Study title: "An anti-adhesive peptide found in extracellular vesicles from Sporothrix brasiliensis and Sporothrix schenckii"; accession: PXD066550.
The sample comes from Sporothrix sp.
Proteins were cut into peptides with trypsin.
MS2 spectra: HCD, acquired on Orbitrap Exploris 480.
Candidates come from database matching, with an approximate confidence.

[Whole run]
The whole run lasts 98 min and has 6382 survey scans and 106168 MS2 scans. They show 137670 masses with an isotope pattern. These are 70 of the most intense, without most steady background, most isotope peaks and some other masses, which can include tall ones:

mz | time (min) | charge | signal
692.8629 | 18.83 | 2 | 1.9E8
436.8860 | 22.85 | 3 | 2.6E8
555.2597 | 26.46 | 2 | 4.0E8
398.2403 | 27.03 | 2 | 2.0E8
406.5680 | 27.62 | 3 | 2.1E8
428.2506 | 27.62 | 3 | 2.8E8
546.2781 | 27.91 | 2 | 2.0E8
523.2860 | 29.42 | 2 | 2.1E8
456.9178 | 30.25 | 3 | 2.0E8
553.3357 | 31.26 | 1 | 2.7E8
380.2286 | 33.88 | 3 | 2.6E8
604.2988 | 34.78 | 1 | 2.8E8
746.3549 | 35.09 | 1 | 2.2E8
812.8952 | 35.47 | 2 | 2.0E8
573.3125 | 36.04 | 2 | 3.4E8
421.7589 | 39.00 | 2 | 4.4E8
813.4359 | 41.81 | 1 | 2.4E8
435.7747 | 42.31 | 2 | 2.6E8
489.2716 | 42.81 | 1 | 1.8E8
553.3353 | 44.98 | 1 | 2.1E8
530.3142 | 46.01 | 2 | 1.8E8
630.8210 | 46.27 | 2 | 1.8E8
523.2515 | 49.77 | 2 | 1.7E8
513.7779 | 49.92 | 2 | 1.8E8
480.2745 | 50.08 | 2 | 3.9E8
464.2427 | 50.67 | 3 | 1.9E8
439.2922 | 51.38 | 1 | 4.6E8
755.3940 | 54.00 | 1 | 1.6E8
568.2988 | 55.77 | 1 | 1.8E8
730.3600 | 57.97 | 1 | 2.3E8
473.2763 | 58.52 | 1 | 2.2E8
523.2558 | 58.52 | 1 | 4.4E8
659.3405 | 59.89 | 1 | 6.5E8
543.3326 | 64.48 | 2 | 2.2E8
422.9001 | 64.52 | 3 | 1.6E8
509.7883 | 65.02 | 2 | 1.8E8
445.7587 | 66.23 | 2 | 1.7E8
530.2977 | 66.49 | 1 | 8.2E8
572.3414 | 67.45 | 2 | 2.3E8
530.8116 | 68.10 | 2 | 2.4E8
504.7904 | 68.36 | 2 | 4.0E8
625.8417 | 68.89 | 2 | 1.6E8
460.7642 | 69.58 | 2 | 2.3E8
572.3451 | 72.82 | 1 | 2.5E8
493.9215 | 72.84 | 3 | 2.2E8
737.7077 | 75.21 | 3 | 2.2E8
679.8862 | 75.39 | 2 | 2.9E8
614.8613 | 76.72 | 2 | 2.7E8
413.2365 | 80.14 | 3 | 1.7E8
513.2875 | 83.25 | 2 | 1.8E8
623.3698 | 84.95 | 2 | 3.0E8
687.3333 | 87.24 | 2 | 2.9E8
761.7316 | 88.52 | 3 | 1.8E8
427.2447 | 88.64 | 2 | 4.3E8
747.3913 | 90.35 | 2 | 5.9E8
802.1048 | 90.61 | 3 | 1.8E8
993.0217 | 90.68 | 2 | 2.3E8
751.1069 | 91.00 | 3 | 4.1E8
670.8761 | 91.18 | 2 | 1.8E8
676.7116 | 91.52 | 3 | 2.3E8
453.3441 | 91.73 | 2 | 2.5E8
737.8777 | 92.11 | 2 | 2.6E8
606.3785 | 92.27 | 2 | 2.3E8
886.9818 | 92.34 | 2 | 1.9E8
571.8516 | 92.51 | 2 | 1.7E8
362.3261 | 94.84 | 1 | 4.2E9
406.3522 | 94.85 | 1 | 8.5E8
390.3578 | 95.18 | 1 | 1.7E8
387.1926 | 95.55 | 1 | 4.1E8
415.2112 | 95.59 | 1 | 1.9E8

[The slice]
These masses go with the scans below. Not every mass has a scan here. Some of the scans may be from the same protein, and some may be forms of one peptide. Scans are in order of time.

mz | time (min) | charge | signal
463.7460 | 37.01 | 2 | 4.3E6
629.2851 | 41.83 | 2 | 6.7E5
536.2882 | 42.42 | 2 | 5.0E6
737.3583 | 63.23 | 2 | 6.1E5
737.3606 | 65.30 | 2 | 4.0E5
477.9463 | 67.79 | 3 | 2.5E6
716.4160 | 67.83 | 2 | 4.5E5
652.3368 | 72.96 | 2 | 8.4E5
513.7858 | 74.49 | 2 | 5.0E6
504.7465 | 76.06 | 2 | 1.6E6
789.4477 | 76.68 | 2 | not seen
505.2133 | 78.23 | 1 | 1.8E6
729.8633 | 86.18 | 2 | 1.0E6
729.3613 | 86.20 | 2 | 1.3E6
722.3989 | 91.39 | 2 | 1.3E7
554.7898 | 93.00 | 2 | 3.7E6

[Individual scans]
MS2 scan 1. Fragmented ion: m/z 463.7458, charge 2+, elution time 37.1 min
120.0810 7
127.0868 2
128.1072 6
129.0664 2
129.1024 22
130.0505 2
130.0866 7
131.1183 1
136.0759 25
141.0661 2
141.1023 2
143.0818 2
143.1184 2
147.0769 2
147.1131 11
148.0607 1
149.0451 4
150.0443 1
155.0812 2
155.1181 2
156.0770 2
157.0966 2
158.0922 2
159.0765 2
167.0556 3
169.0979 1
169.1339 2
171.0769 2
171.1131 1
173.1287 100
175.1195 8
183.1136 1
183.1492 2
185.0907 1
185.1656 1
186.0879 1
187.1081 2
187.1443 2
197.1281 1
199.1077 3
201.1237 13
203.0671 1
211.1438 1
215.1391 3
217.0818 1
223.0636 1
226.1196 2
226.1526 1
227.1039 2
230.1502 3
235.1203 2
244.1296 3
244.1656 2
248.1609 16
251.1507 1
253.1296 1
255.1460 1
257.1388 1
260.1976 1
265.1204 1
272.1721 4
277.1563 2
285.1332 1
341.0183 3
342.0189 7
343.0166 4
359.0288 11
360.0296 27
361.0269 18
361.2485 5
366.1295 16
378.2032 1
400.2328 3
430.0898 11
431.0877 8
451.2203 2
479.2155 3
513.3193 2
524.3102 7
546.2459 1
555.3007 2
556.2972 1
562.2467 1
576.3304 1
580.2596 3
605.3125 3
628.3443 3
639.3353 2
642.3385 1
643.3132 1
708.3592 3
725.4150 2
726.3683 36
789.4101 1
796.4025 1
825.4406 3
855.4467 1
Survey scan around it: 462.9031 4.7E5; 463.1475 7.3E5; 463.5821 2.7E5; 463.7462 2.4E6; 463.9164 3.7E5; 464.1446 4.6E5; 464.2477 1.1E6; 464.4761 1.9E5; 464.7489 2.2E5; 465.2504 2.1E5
Proposed peptide: TVSDYLTK, probability 0.99
From: PWWP domain-containing protein (SEUCBS140593_005169, A0ABP0BU72, Sporothrix eucalyptigena)
Ions assigned: 129.1024: y1-18, 130.0866: y1-17, 136.0759: Imm-Y, 147.1131: y1, 169.0979: int VS-18, 173.1287: a2, 183.1136: b2-18, 187.1081: int VS, 187.1443: int LT-28, 197.1281: int LT-18, 201.1237: b2, 203.0671: int SD, 215.1391: int LT, 230.1502: y2-18, 248.1609: y2, 277.1563: int YL, 361.2485: y3, 366.1295: int SDY, 378.2032: int YLT, 479.2155: int SDYL, 524.3102: y4, 639.3353: y5, 708.3592: y6-18, 726.3683: y6, 825.4406: y7

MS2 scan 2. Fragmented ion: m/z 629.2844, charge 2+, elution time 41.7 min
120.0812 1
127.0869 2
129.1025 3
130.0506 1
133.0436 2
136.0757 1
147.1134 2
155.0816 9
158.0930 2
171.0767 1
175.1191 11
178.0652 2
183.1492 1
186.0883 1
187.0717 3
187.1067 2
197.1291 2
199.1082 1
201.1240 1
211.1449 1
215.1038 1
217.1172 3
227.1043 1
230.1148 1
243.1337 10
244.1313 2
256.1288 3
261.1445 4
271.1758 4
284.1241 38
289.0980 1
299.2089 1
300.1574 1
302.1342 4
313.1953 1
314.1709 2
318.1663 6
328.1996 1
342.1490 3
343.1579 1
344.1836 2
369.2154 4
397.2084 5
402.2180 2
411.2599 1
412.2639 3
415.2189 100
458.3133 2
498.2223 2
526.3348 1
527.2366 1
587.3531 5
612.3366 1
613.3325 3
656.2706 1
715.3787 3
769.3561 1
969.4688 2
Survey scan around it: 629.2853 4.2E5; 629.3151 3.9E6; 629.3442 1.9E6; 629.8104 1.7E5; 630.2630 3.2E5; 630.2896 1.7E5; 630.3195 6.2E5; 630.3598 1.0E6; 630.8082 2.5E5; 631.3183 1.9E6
Proposed peptide: C(cam)QSLIEGC(cam)YK, probability 0.65
From: Carboxypeptidase (SEUCBS140593_003503, A0ABP0BFE2, Sporothrix eucalyptigena), if the peptide is right
Ions assigned: 129.1025: y1-18, 133.0436: a1, 136.0757: Imm-Y, 147.1134: y1, 289.0980: b2, 527.2366: y4, 656.2706: y5, 769.3561: y6, 969.4688: y8

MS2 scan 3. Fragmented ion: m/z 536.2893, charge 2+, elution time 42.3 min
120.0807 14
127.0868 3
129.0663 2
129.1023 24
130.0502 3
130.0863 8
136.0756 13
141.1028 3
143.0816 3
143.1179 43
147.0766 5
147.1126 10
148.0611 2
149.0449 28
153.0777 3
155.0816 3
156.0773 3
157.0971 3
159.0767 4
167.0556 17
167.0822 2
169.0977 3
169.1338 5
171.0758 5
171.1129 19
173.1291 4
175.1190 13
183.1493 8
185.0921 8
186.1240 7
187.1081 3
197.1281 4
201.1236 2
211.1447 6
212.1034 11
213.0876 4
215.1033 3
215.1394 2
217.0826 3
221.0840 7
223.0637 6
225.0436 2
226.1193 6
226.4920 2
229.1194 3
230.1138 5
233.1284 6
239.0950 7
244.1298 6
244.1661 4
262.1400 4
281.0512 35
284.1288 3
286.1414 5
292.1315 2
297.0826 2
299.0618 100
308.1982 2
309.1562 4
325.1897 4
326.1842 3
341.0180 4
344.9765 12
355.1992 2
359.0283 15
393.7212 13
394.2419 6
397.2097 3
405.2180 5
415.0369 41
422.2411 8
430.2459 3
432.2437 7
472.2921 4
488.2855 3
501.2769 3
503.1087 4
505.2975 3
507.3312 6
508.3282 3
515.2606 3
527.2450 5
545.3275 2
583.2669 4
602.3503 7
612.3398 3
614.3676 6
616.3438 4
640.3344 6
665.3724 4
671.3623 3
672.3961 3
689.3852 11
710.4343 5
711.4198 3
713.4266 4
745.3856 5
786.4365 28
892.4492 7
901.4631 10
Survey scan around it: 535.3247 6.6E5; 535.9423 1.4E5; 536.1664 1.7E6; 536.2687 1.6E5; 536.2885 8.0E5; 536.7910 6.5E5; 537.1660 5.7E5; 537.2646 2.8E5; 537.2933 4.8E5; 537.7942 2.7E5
Proposed peptide: AVDPSGLGIDK, probability 0.99
From: Carboxypeptidase (SEUCBS140593_003503, A0ABP0BFE2, Sporothrix eucalyptigena)
Ions assigned: 129.1023: y1-18, 130.0863: y1-17, 143.1179: a2, 147.1126: y1, 171.1129: b2, 244.1298: y2-18, 262.1400: y2, 286.1414: b3, 355.1992: int PSGL, 393.7212: y8^2+, 432.2437: y4, 527.2450: b6, 545.3275: y5, 602.3503: y6, 612.3398: a7, 640.3344: b7, 689.3852: y7, 786.4365: y8, 901.4631: y9

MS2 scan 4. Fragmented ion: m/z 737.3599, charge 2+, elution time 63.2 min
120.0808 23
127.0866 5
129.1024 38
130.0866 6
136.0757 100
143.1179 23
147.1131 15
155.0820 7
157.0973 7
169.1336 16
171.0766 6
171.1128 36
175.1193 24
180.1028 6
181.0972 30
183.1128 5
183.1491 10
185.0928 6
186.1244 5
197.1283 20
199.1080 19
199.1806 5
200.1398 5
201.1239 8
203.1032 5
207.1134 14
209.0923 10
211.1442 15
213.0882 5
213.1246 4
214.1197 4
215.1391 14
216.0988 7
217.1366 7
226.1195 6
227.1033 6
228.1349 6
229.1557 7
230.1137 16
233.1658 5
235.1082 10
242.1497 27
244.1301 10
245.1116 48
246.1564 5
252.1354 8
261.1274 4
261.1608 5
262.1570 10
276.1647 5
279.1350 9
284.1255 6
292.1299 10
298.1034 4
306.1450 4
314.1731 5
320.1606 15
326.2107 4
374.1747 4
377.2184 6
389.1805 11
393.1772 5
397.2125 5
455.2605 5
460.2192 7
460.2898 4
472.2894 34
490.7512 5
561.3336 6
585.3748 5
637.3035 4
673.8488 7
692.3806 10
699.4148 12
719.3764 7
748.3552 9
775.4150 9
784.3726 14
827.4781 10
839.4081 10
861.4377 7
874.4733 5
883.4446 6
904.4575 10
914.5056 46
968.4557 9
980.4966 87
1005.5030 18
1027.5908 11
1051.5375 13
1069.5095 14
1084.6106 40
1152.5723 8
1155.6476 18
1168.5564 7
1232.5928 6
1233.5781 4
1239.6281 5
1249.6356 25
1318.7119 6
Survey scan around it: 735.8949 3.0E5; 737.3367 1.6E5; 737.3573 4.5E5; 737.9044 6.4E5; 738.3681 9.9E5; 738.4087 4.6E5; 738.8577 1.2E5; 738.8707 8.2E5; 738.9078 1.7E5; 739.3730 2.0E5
Proposed peptide: GLAYTEM(ox)MTTLAR, probability 0.65 / GIAYTEM(ox)MTTLAR, probability 0.30
I/L variants: identical fragment masses.
From: Cytochrome P450 family protein (SEUCBS140593_003143, A0ABP0BDA5, Sporothrix eucalyptigena)
Ions assigned for the leading candidate: 136.0757: Imm-Y, 143.1179: a2, 171.1128: b2, 175.1193: y1, 242.1497: b3, 246.1564: y2, 460.2898: y4, 561.3336: y5, 692.3806: y6, 775.4150: y7-64, 839.4081: y7, 904.4575: y8-64, 968.4557: y8, 1005.5030: y9-64, 1069.5095: y9

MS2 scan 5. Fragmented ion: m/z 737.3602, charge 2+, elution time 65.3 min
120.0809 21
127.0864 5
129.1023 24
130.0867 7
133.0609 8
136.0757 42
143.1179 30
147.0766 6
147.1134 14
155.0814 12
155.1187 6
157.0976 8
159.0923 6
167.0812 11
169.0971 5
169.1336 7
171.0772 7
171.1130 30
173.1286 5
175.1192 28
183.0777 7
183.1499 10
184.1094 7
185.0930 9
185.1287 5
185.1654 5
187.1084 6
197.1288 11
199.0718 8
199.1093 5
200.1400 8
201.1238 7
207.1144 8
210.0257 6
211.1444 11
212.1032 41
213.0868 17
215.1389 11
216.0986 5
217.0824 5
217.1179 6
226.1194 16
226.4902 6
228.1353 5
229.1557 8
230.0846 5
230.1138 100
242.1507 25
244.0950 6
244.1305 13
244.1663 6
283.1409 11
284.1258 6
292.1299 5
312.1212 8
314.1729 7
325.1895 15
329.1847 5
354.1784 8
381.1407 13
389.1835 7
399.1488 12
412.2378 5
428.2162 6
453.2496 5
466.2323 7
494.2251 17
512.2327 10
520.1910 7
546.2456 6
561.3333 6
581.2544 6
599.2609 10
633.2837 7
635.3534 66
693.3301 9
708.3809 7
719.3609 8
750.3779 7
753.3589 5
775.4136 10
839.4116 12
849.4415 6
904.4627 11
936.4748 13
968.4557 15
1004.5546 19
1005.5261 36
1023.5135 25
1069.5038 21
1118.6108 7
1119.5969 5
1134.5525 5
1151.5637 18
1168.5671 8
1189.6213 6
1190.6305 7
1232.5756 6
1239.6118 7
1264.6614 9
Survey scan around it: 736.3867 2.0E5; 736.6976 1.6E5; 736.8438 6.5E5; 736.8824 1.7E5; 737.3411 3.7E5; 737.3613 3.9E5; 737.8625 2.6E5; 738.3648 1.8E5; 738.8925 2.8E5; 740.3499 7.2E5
Proposed peptide: GLAYTEMM(ox)TTLAR, probability 0.55 / GIAYTEMM(ox)TTLAR, probability 0.25 / GLAYTEM(ox)MTTLAR, probability 0.15
From: Cytochrome P450 family protein (SEUCBS140593_003143, A0ABP0BDA5, Sporothrix eucalyptigena)
Ions assigned for the leading candidate: 136.0757: Imm-Y, 143.1179: a2, 171.1130: b2, 175.1192: y1, 242.1507: b3, 561.3333: y5, 775.4136: y7-64, 839.4116: y7, 904.4627: y8-64, 968.4557: y8, 1069.5038: y9, 1168.5671: y10-64, 1232.5756: y10, 1239.6118: y11-64

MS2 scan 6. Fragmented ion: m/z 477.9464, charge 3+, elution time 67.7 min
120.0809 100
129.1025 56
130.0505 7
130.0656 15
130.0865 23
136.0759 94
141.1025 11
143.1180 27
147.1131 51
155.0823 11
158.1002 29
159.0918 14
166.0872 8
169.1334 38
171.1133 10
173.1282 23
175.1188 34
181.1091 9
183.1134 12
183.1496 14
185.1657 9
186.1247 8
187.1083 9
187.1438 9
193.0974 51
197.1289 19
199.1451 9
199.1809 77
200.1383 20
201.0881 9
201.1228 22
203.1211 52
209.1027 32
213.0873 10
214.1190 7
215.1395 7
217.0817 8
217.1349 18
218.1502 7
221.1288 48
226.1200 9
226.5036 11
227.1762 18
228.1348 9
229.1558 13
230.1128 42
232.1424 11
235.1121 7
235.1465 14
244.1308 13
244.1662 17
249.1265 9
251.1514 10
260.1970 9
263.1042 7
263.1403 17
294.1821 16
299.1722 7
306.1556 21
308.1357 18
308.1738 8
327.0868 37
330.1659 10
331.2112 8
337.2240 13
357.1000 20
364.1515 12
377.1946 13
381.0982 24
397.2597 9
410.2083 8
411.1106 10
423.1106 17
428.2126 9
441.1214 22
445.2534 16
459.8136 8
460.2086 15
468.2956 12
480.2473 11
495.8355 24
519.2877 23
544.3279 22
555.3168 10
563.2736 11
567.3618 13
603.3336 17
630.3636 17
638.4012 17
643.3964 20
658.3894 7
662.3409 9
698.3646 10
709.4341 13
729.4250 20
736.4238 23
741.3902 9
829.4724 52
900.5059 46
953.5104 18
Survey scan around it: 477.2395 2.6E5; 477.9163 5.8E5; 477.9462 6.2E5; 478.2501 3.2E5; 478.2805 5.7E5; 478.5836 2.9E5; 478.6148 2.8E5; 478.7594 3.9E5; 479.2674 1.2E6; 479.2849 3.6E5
Proposed peptide: LLPAHAWVVNVGR, probability 0.99
From: D-isomer specific 2-hydroxyacid dehydrogenase NAD-binding domain-containing protein (SEUCBS140593_009372, A0ABP0CUC4, Sporothrix eucalyptigena)
Ions assigned: 159.0918: Imm-W, 175.1188: y1, 199.1809: a2, 227.1762: b2, 232.1424: y2, 331.2112: y3, 445.2534: y4, 519.2877: y9^2+, 544.3279: y5, 603.3336: y11^2+, 643.3964: y6, 829.4724: y7, 900.5059: y8

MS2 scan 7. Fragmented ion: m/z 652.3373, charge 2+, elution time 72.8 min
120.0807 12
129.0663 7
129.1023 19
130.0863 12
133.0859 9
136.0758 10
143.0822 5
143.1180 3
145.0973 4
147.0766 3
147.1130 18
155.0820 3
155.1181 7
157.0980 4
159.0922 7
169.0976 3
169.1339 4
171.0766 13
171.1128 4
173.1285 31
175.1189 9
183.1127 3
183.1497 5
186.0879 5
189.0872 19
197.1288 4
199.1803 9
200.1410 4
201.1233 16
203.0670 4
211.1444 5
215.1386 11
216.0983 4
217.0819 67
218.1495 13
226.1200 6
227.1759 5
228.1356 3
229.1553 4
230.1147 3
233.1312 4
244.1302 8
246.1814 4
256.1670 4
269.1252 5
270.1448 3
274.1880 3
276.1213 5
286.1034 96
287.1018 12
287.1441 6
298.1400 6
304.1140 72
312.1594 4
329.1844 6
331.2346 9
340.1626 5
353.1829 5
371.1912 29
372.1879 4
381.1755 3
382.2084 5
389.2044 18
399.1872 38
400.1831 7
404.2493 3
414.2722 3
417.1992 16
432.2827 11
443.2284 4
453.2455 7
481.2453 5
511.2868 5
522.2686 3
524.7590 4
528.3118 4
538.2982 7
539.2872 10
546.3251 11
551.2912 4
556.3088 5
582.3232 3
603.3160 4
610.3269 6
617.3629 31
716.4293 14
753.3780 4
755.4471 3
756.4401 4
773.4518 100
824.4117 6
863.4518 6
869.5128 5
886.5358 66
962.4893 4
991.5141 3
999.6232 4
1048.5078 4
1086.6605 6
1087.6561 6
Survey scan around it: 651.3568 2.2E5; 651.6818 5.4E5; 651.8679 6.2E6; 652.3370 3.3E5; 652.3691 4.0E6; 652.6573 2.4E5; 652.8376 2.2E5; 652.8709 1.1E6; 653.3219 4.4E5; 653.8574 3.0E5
Proposed peptide: (carb)-VLSHAFSDSAVK, probability 0.40
From: Cytochrome P450 family protein (SEUCBS140593_003143, A0ABP0BDA5, Sporothrix eucalyptigena), if the peptide is right
Ions assigned: 120.0807: Imm-F, 129.1023: y1-18, 130.0863: y1-17, 143.0822: b1, 147.1130: y1, 229.1553: y2-17, 246.1814: y2, 256.1670: b2, 404.2493: y4, 481.2453: y9^2+, 524.7590: y10^2+, 551.2912: b5, 753.3780: y7, 824.4117: y8, 1048.5078: y10

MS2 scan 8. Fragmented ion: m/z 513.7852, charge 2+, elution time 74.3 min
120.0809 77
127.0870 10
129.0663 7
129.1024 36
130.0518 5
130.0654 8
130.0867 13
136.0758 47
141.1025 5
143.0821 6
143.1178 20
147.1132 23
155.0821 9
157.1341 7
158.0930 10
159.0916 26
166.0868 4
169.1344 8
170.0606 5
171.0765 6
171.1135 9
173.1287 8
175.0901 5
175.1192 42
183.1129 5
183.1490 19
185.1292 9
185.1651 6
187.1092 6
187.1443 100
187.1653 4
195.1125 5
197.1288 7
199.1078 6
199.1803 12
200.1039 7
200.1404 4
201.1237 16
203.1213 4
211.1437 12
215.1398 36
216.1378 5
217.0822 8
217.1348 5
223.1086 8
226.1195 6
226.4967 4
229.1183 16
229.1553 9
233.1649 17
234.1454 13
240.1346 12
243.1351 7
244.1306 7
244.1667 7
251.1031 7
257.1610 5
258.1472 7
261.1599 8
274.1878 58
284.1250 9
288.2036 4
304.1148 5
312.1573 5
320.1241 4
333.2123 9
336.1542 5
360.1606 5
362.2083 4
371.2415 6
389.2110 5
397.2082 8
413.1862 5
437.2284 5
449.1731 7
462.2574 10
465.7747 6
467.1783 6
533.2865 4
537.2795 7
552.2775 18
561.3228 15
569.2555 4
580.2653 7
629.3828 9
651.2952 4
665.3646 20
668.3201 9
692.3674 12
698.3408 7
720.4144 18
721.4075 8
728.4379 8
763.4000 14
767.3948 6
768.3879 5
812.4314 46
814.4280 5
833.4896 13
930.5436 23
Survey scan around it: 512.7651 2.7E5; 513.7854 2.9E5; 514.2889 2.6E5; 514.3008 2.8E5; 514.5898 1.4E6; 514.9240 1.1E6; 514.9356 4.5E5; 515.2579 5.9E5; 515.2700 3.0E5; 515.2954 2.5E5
Proposed peptide: TLFLYDVR, probability 0.99
From: Cytochrome P450 family protein (SEUCBS140593_003143, A0ABP0BDA5, Sporothrix eucalyptigena)
Ions assigned: 120.0809: Imm-F, 136.0758: Imm-Y, 158.0930: y1-17, 175.1192: y1, 187.1443: a2, 197.1288: b2-18, 215.1398: b2, 257.1610: y2-17, 274.1878: y2, 362.2083: b3, 389.2110: y3, 552.2775: y4, 665.3646: y5, 812.4314: y6

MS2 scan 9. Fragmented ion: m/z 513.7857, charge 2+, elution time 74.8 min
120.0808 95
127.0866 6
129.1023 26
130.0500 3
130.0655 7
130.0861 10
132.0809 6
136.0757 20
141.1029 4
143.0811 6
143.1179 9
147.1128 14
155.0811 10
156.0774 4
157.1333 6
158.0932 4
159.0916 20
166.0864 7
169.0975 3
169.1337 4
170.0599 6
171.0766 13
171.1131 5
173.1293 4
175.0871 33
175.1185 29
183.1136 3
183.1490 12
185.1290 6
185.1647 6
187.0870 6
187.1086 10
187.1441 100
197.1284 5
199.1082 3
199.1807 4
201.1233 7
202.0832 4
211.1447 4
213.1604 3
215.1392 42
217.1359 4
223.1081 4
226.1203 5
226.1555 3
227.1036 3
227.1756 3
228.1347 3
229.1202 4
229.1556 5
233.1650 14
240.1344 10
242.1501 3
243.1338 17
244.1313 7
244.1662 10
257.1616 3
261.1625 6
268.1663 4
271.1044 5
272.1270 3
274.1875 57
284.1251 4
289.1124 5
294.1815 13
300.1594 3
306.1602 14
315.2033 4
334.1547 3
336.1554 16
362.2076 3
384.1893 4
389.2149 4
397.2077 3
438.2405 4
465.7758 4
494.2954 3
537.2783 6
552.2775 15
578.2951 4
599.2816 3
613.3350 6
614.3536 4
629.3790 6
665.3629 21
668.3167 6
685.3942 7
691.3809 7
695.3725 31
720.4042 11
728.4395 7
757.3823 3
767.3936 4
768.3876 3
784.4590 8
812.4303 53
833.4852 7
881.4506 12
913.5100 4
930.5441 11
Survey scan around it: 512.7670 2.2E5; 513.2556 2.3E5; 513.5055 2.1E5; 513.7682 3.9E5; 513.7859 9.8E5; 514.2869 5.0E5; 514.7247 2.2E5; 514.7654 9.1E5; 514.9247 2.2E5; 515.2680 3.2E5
Same precursor as scan 8. Recurring here: that scan's b2, b3, y1, y2, y3, y4, y5 and y6.
Proposed peptide: TLFLYDVR, probability 0.99
From: Cytochrome P450 family protein (SEUCBS140593_003143, A0ABP0BDA5, Sporothrix eucalyptigena)
Ions assigned: 120.0808: Imm-F, 136.0757: Imm-Y, 158.0932: y1-17, 175.1185: y1, 187.1441: a2, 197.1284: b2-18, 215.1392: b2, 257.1616: y2-17, 274.1875: y2, 362.2076: b3, 389.2149: y3, 552.2775: y4, 665.3629: y5, 812.4303: y6

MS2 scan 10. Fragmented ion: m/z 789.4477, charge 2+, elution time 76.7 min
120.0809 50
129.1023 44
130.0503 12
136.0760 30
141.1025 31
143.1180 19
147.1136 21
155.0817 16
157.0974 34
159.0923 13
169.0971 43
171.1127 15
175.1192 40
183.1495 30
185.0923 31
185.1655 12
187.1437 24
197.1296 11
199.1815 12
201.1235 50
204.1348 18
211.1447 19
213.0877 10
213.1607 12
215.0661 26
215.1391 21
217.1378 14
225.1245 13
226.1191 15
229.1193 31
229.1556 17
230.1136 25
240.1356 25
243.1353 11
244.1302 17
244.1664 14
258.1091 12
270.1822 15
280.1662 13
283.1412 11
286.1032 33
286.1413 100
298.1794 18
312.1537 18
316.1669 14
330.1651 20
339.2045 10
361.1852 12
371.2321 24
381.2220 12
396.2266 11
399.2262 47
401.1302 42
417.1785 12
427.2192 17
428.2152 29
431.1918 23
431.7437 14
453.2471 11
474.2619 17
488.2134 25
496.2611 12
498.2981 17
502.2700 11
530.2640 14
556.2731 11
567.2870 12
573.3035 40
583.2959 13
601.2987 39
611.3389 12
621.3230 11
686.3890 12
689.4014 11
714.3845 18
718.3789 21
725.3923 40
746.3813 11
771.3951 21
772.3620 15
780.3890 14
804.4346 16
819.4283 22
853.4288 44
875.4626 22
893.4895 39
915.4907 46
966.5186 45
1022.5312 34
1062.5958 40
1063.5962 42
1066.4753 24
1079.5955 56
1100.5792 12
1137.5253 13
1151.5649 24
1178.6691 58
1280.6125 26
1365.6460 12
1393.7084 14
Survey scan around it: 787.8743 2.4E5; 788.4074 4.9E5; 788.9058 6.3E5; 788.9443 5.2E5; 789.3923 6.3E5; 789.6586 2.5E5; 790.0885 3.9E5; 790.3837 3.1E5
Proposed peptide: DIGIVLINQHIADR isolated at M+1, probability 0.99
From: V-type proton ATPase subunit F (VMA7, A0ABP0DRI4, Sporothrix epigloea)
Ions assigned: 175.1192: y1, 201.1235: a2, 229.1193: b2, 270.1822: int GIV, 286.1413: b3, 361.1852: y3, 371.2321: a4, 399.2262: b4, 427.2192: y7^2+, 474.2619: y4, 498.2981: b5, 853.4288: y7, 966.5186: y8, 1079.5955: y9, 1178.6691: y10

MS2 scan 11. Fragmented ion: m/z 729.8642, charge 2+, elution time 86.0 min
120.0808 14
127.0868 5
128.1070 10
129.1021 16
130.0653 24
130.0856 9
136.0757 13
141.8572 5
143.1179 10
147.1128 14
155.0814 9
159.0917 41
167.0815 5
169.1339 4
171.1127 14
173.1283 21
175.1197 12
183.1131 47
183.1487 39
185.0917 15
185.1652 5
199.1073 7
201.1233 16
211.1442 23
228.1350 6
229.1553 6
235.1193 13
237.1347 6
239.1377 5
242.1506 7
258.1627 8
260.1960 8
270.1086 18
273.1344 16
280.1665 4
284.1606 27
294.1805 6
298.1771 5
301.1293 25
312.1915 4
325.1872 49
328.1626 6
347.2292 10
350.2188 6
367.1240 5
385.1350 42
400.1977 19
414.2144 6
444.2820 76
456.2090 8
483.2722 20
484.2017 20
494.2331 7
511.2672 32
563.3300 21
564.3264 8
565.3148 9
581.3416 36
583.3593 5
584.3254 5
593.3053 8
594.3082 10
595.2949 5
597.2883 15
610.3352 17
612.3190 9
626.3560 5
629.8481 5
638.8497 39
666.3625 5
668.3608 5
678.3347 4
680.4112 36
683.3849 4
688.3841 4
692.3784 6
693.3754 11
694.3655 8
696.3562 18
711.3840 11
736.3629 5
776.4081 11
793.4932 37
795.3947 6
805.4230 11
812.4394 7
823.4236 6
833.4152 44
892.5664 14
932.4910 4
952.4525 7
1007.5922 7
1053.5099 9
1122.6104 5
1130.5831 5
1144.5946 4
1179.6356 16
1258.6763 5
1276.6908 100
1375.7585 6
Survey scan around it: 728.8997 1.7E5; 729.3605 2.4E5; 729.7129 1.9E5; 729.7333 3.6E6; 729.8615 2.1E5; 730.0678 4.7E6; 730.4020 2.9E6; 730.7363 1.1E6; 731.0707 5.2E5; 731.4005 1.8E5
Proposed peptide: GLAYTEMMTTLAR isolated at M+1, probability 0.35 / GIAYTEMMTTLAR isolated at M+1, probability 0.35
I/L variants: identical fragment masses.
From: Cytochrome P450 family protein (SEUCBS140593_003143, A0ABP0BDA5, Sporothrix eucalyptigena), if the peptide is right
Ions assigned for the leading candidate: 136.0757: Imm-Y, 143.1179: a2, 171.1127: b2, 175.1197: y1, 242.1506: b3, 692.3784: y6, 693.3754: y6 isotope, 823.4236: y7, 1053.5099: y9

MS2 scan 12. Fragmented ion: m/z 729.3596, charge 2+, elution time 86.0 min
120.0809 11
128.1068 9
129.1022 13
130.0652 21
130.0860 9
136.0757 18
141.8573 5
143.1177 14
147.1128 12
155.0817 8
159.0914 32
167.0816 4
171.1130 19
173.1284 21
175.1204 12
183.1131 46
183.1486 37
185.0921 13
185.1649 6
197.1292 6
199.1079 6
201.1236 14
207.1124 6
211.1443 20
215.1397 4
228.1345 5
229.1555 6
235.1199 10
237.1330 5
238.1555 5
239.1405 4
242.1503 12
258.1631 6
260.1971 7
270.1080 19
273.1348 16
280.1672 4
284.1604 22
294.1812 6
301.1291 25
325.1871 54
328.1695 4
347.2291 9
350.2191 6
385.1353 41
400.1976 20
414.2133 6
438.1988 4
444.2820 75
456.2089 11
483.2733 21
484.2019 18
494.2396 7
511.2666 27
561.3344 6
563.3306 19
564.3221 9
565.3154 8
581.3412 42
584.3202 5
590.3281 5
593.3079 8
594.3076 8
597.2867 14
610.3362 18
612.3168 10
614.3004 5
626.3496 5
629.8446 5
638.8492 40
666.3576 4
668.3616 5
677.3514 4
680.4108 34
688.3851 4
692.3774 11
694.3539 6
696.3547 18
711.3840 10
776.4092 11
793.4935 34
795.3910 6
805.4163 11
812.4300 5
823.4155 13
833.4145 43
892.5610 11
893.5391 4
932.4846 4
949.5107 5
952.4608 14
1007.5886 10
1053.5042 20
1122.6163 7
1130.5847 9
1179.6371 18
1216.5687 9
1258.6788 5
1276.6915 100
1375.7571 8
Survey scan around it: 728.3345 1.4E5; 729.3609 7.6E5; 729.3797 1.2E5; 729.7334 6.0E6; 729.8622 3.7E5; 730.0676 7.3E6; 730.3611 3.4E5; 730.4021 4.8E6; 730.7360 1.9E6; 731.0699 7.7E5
Proposed peptide: GLAYTEMMTTLAR, probability 0.60 / GIAYTEMMTTLAR, probability 0.30
I/L variants: identical fragment masses.
From: Cytochrome P450 family protein (SEUCBS140593_003143, A0ABP0BDA5, Sporothrix eucalyptigena)
Ions assigned for the leading candidate: 136.0757: Imm-Y, 143.1177: a2, 171.1130: b2, 175.1204: y1, 242.1503: b3, 561.3344: y5, 692.3774: y6, 805.4163: y7-18, 823.4155: y7, 952.4608: y8, 1053.5042: y9, 1216.5687: y10
Likely also present: VTTPINWVPGDDVIVHPSIK [z=3] - 147.1128: y1, 201.1236: b2, 260.1971: y2, 347.2291: y3, 444.2820: y4, 581.3412: y5, 626.3496: b6, 680.4108: y6, 793.4935: y7, 812.4300: b7, 892.5610: y8, 1007.5886: y9, 1122.6163: y10, 1179.6371: y11, 1276.6915: y12, 1375.7571: y13

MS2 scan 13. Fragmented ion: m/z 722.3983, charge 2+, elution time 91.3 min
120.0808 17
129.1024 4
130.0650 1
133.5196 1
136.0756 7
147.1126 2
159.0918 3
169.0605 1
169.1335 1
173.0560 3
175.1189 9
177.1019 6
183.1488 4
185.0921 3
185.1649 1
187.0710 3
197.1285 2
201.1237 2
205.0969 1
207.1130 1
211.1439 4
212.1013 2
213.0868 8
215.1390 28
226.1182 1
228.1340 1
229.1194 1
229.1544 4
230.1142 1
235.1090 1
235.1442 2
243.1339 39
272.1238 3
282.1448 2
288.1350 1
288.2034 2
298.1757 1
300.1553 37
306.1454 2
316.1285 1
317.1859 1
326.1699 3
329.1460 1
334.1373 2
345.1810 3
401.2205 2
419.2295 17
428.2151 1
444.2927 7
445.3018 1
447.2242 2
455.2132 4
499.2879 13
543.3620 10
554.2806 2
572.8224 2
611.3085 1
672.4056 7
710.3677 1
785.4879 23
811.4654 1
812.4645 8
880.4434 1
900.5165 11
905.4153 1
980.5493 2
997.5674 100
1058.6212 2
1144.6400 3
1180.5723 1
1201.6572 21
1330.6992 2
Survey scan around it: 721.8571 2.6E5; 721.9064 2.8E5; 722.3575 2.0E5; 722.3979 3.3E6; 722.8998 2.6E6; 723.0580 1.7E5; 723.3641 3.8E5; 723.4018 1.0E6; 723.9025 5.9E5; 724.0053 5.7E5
Proposed peptide: LEGFPDLEVGVIR, probability 0.99
From: PWWP domain-containing protein (SEUCBS140593_005169, A0ABP0BU72, Sporothrix eucalyptigena)
Ions assigned: 120.0808: Imm-F, 169.0605: int EG-18, 175.1189: y1, 177.1019: int GF-28, 185.0921: int PD-28, 187.0710: int EG, 201.1237: int DL-28, 205.0969: int GF, 213.0868: int PD, 215.1390: a2, 229.1194: int DL, 243.1339: b2, 282.1448: b3-18, 288.2034: y2, 300.1553: b3, 316.1285: int EGF-18, 326.1699: int PDL, 334.1373: int EGF, 419.2295: a4, 444.2927: y4, 447.2242: b4, 455.2132: int PDLE, 499.2879: y9^2+, 543.3620: y5, 554.2806: int PDLEV, 572.8224: y10^2+, 672.4056: y6, 785.4879: y7, 900.5165: y8, 980.5493: y9-17, 997.5674: y9, 1144.6400: y10, 1201.6572: y11, 1330.6992: y12

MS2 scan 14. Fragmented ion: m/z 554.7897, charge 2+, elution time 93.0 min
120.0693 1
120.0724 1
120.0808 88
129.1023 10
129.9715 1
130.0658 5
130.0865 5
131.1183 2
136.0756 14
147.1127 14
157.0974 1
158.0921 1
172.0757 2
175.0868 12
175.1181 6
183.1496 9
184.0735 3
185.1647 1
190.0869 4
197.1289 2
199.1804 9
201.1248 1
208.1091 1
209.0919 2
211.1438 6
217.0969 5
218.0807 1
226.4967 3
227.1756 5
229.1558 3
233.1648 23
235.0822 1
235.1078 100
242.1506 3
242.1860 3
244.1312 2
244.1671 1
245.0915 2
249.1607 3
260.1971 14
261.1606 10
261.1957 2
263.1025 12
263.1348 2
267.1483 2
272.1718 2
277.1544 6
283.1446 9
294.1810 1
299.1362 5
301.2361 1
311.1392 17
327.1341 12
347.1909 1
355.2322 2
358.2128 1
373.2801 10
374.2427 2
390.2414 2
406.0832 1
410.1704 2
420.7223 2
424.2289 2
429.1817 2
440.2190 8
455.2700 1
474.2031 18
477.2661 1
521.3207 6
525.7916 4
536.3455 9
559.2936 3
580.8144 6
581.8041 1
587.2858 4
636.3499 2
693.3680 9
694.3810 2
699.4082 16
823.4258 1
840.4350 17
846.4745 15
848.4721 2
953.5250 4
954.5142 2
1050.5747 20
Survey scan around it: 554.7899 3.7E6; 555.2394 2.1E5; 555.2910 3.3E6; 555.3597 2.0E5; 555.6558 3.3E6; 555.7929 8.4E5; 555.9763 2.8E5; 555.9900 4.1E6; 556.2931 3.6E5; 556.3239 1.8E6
Proposed peptide: DFFYYLLK, probability 0.99
From: Cytochrome P450 family protein (SEUCBS140593_003143, A0ABP0BDA5, Sporothrix eucalyptigena)
Ions assigned: 120.0808: Imm-F, 129.1023: y1-18, 130.0865: y1-17, 136.0756: Imm-Y, 147.1127: y1, 199.1804: int LL-28, 227.1756: int LL, 235.1078: a2, 242.1860: y2-18, 245.0915: b2-18, 249.1607: int YL-28, 260.1971: y2, 263.1025: b2, 277.1544: int YL, 283.1446: int FY-28, 299.1362: int YY-28, 311.1392: int FY, 327.1341: int YY, 373.2801: y3, 390.2414: int YLL, 410.1704: b3, 440.2190: int YYL, 474.2031: int FYY, 536.3455: y4, 587.2858: int FYYL, 699.4082: y5, 846.4745: y6

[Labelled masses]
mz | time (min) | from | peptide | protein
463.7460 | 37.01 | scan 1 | TVSDYLTK | PWWP domain-containing protein (A0ABP0BU72)
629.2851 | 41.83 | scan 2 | C(cam)QSLIEGC(cam)YK (uncertain) | Carboxypeptidase (A0ABP0BFE2), if the peptide is right
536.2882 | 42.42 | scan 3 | AVDPSGLGIDK | Carboxypeptidase (A0ABP0BFE2)
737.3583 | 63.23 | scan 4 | GLAYTEM(ox)MTTLAR (I or L uncertain) | Cytochrome P450 family protein (A0ABP0BDA5)
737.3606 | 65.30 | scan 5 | GLAYTEMM(ox)TTLAR (site uncertain) | Cytochrome P450 family protein (A0ABP0BDA5)
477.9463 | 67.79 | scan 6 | LLPAHAWVVNVGR | D-isomer specific 2-hydroxyacid dehydrogenase NAD-binding domain-containing protein (A0ABP0CUC4)
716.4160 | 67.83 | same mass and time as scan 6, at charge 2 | LLPAHAWVVNVGR | D-isomer specific 2-hydroxyacid dehydrogenase NAD-binding domain-containing protein (A0ABP0CUC4)
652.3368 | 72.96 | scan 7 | (carb)-VLSHAFSDSAVK (only a guess) | Cytochrome P450 family protein (A0ABP0BDA5), if the peptide is right
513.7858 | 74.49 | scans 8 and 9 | TLFLYDVR | Cytochrome P450 family protein (A0ABP0BDA5)
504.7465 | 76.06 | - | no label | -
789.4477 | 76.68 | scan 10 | DIGIVLINQHIADR isolated at M+1 | VMA7
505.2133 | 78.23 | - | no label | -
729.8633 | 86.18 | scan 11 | GLAYTEMMTTLAR isolated at M+1 (only a guess) | Cytochrome P450 family protein (A0ABP0BDA5), if the peptide is right
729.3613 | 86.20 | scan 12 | GLAYTEMMTTLAR (I or L uncertain) | Cytochrome P450 family protein (A0ABP0BDA5)
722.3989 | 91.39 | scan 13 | LEGFPDLEVGVIR | PWWP domain-containing protein (A0ABP0BU72)
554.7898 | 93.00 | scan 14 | DFFYYLLK | Cytochrome P450 family protein (A0ABP0BDA5)

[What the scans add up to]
- Scans 1 and 13: 2 peptides of PWWP domain-containing protein (SEUCBS140593_005169, A0ABP0BU72, Sporothrix eucalyptigena). These scans cover residues 515-535 of its 644 residues.
- Scans 4, 5, 8, 9, 12 and 14: 3 peptides of Cytochrome P450 family protein (SEUCBS140593_003143, A0ABP0BDA5, Sporothrix eucalyptigena). These scans cover residues 281-288 and 471-491 of its 537 residues. Scans 7 and 11 may belong here too.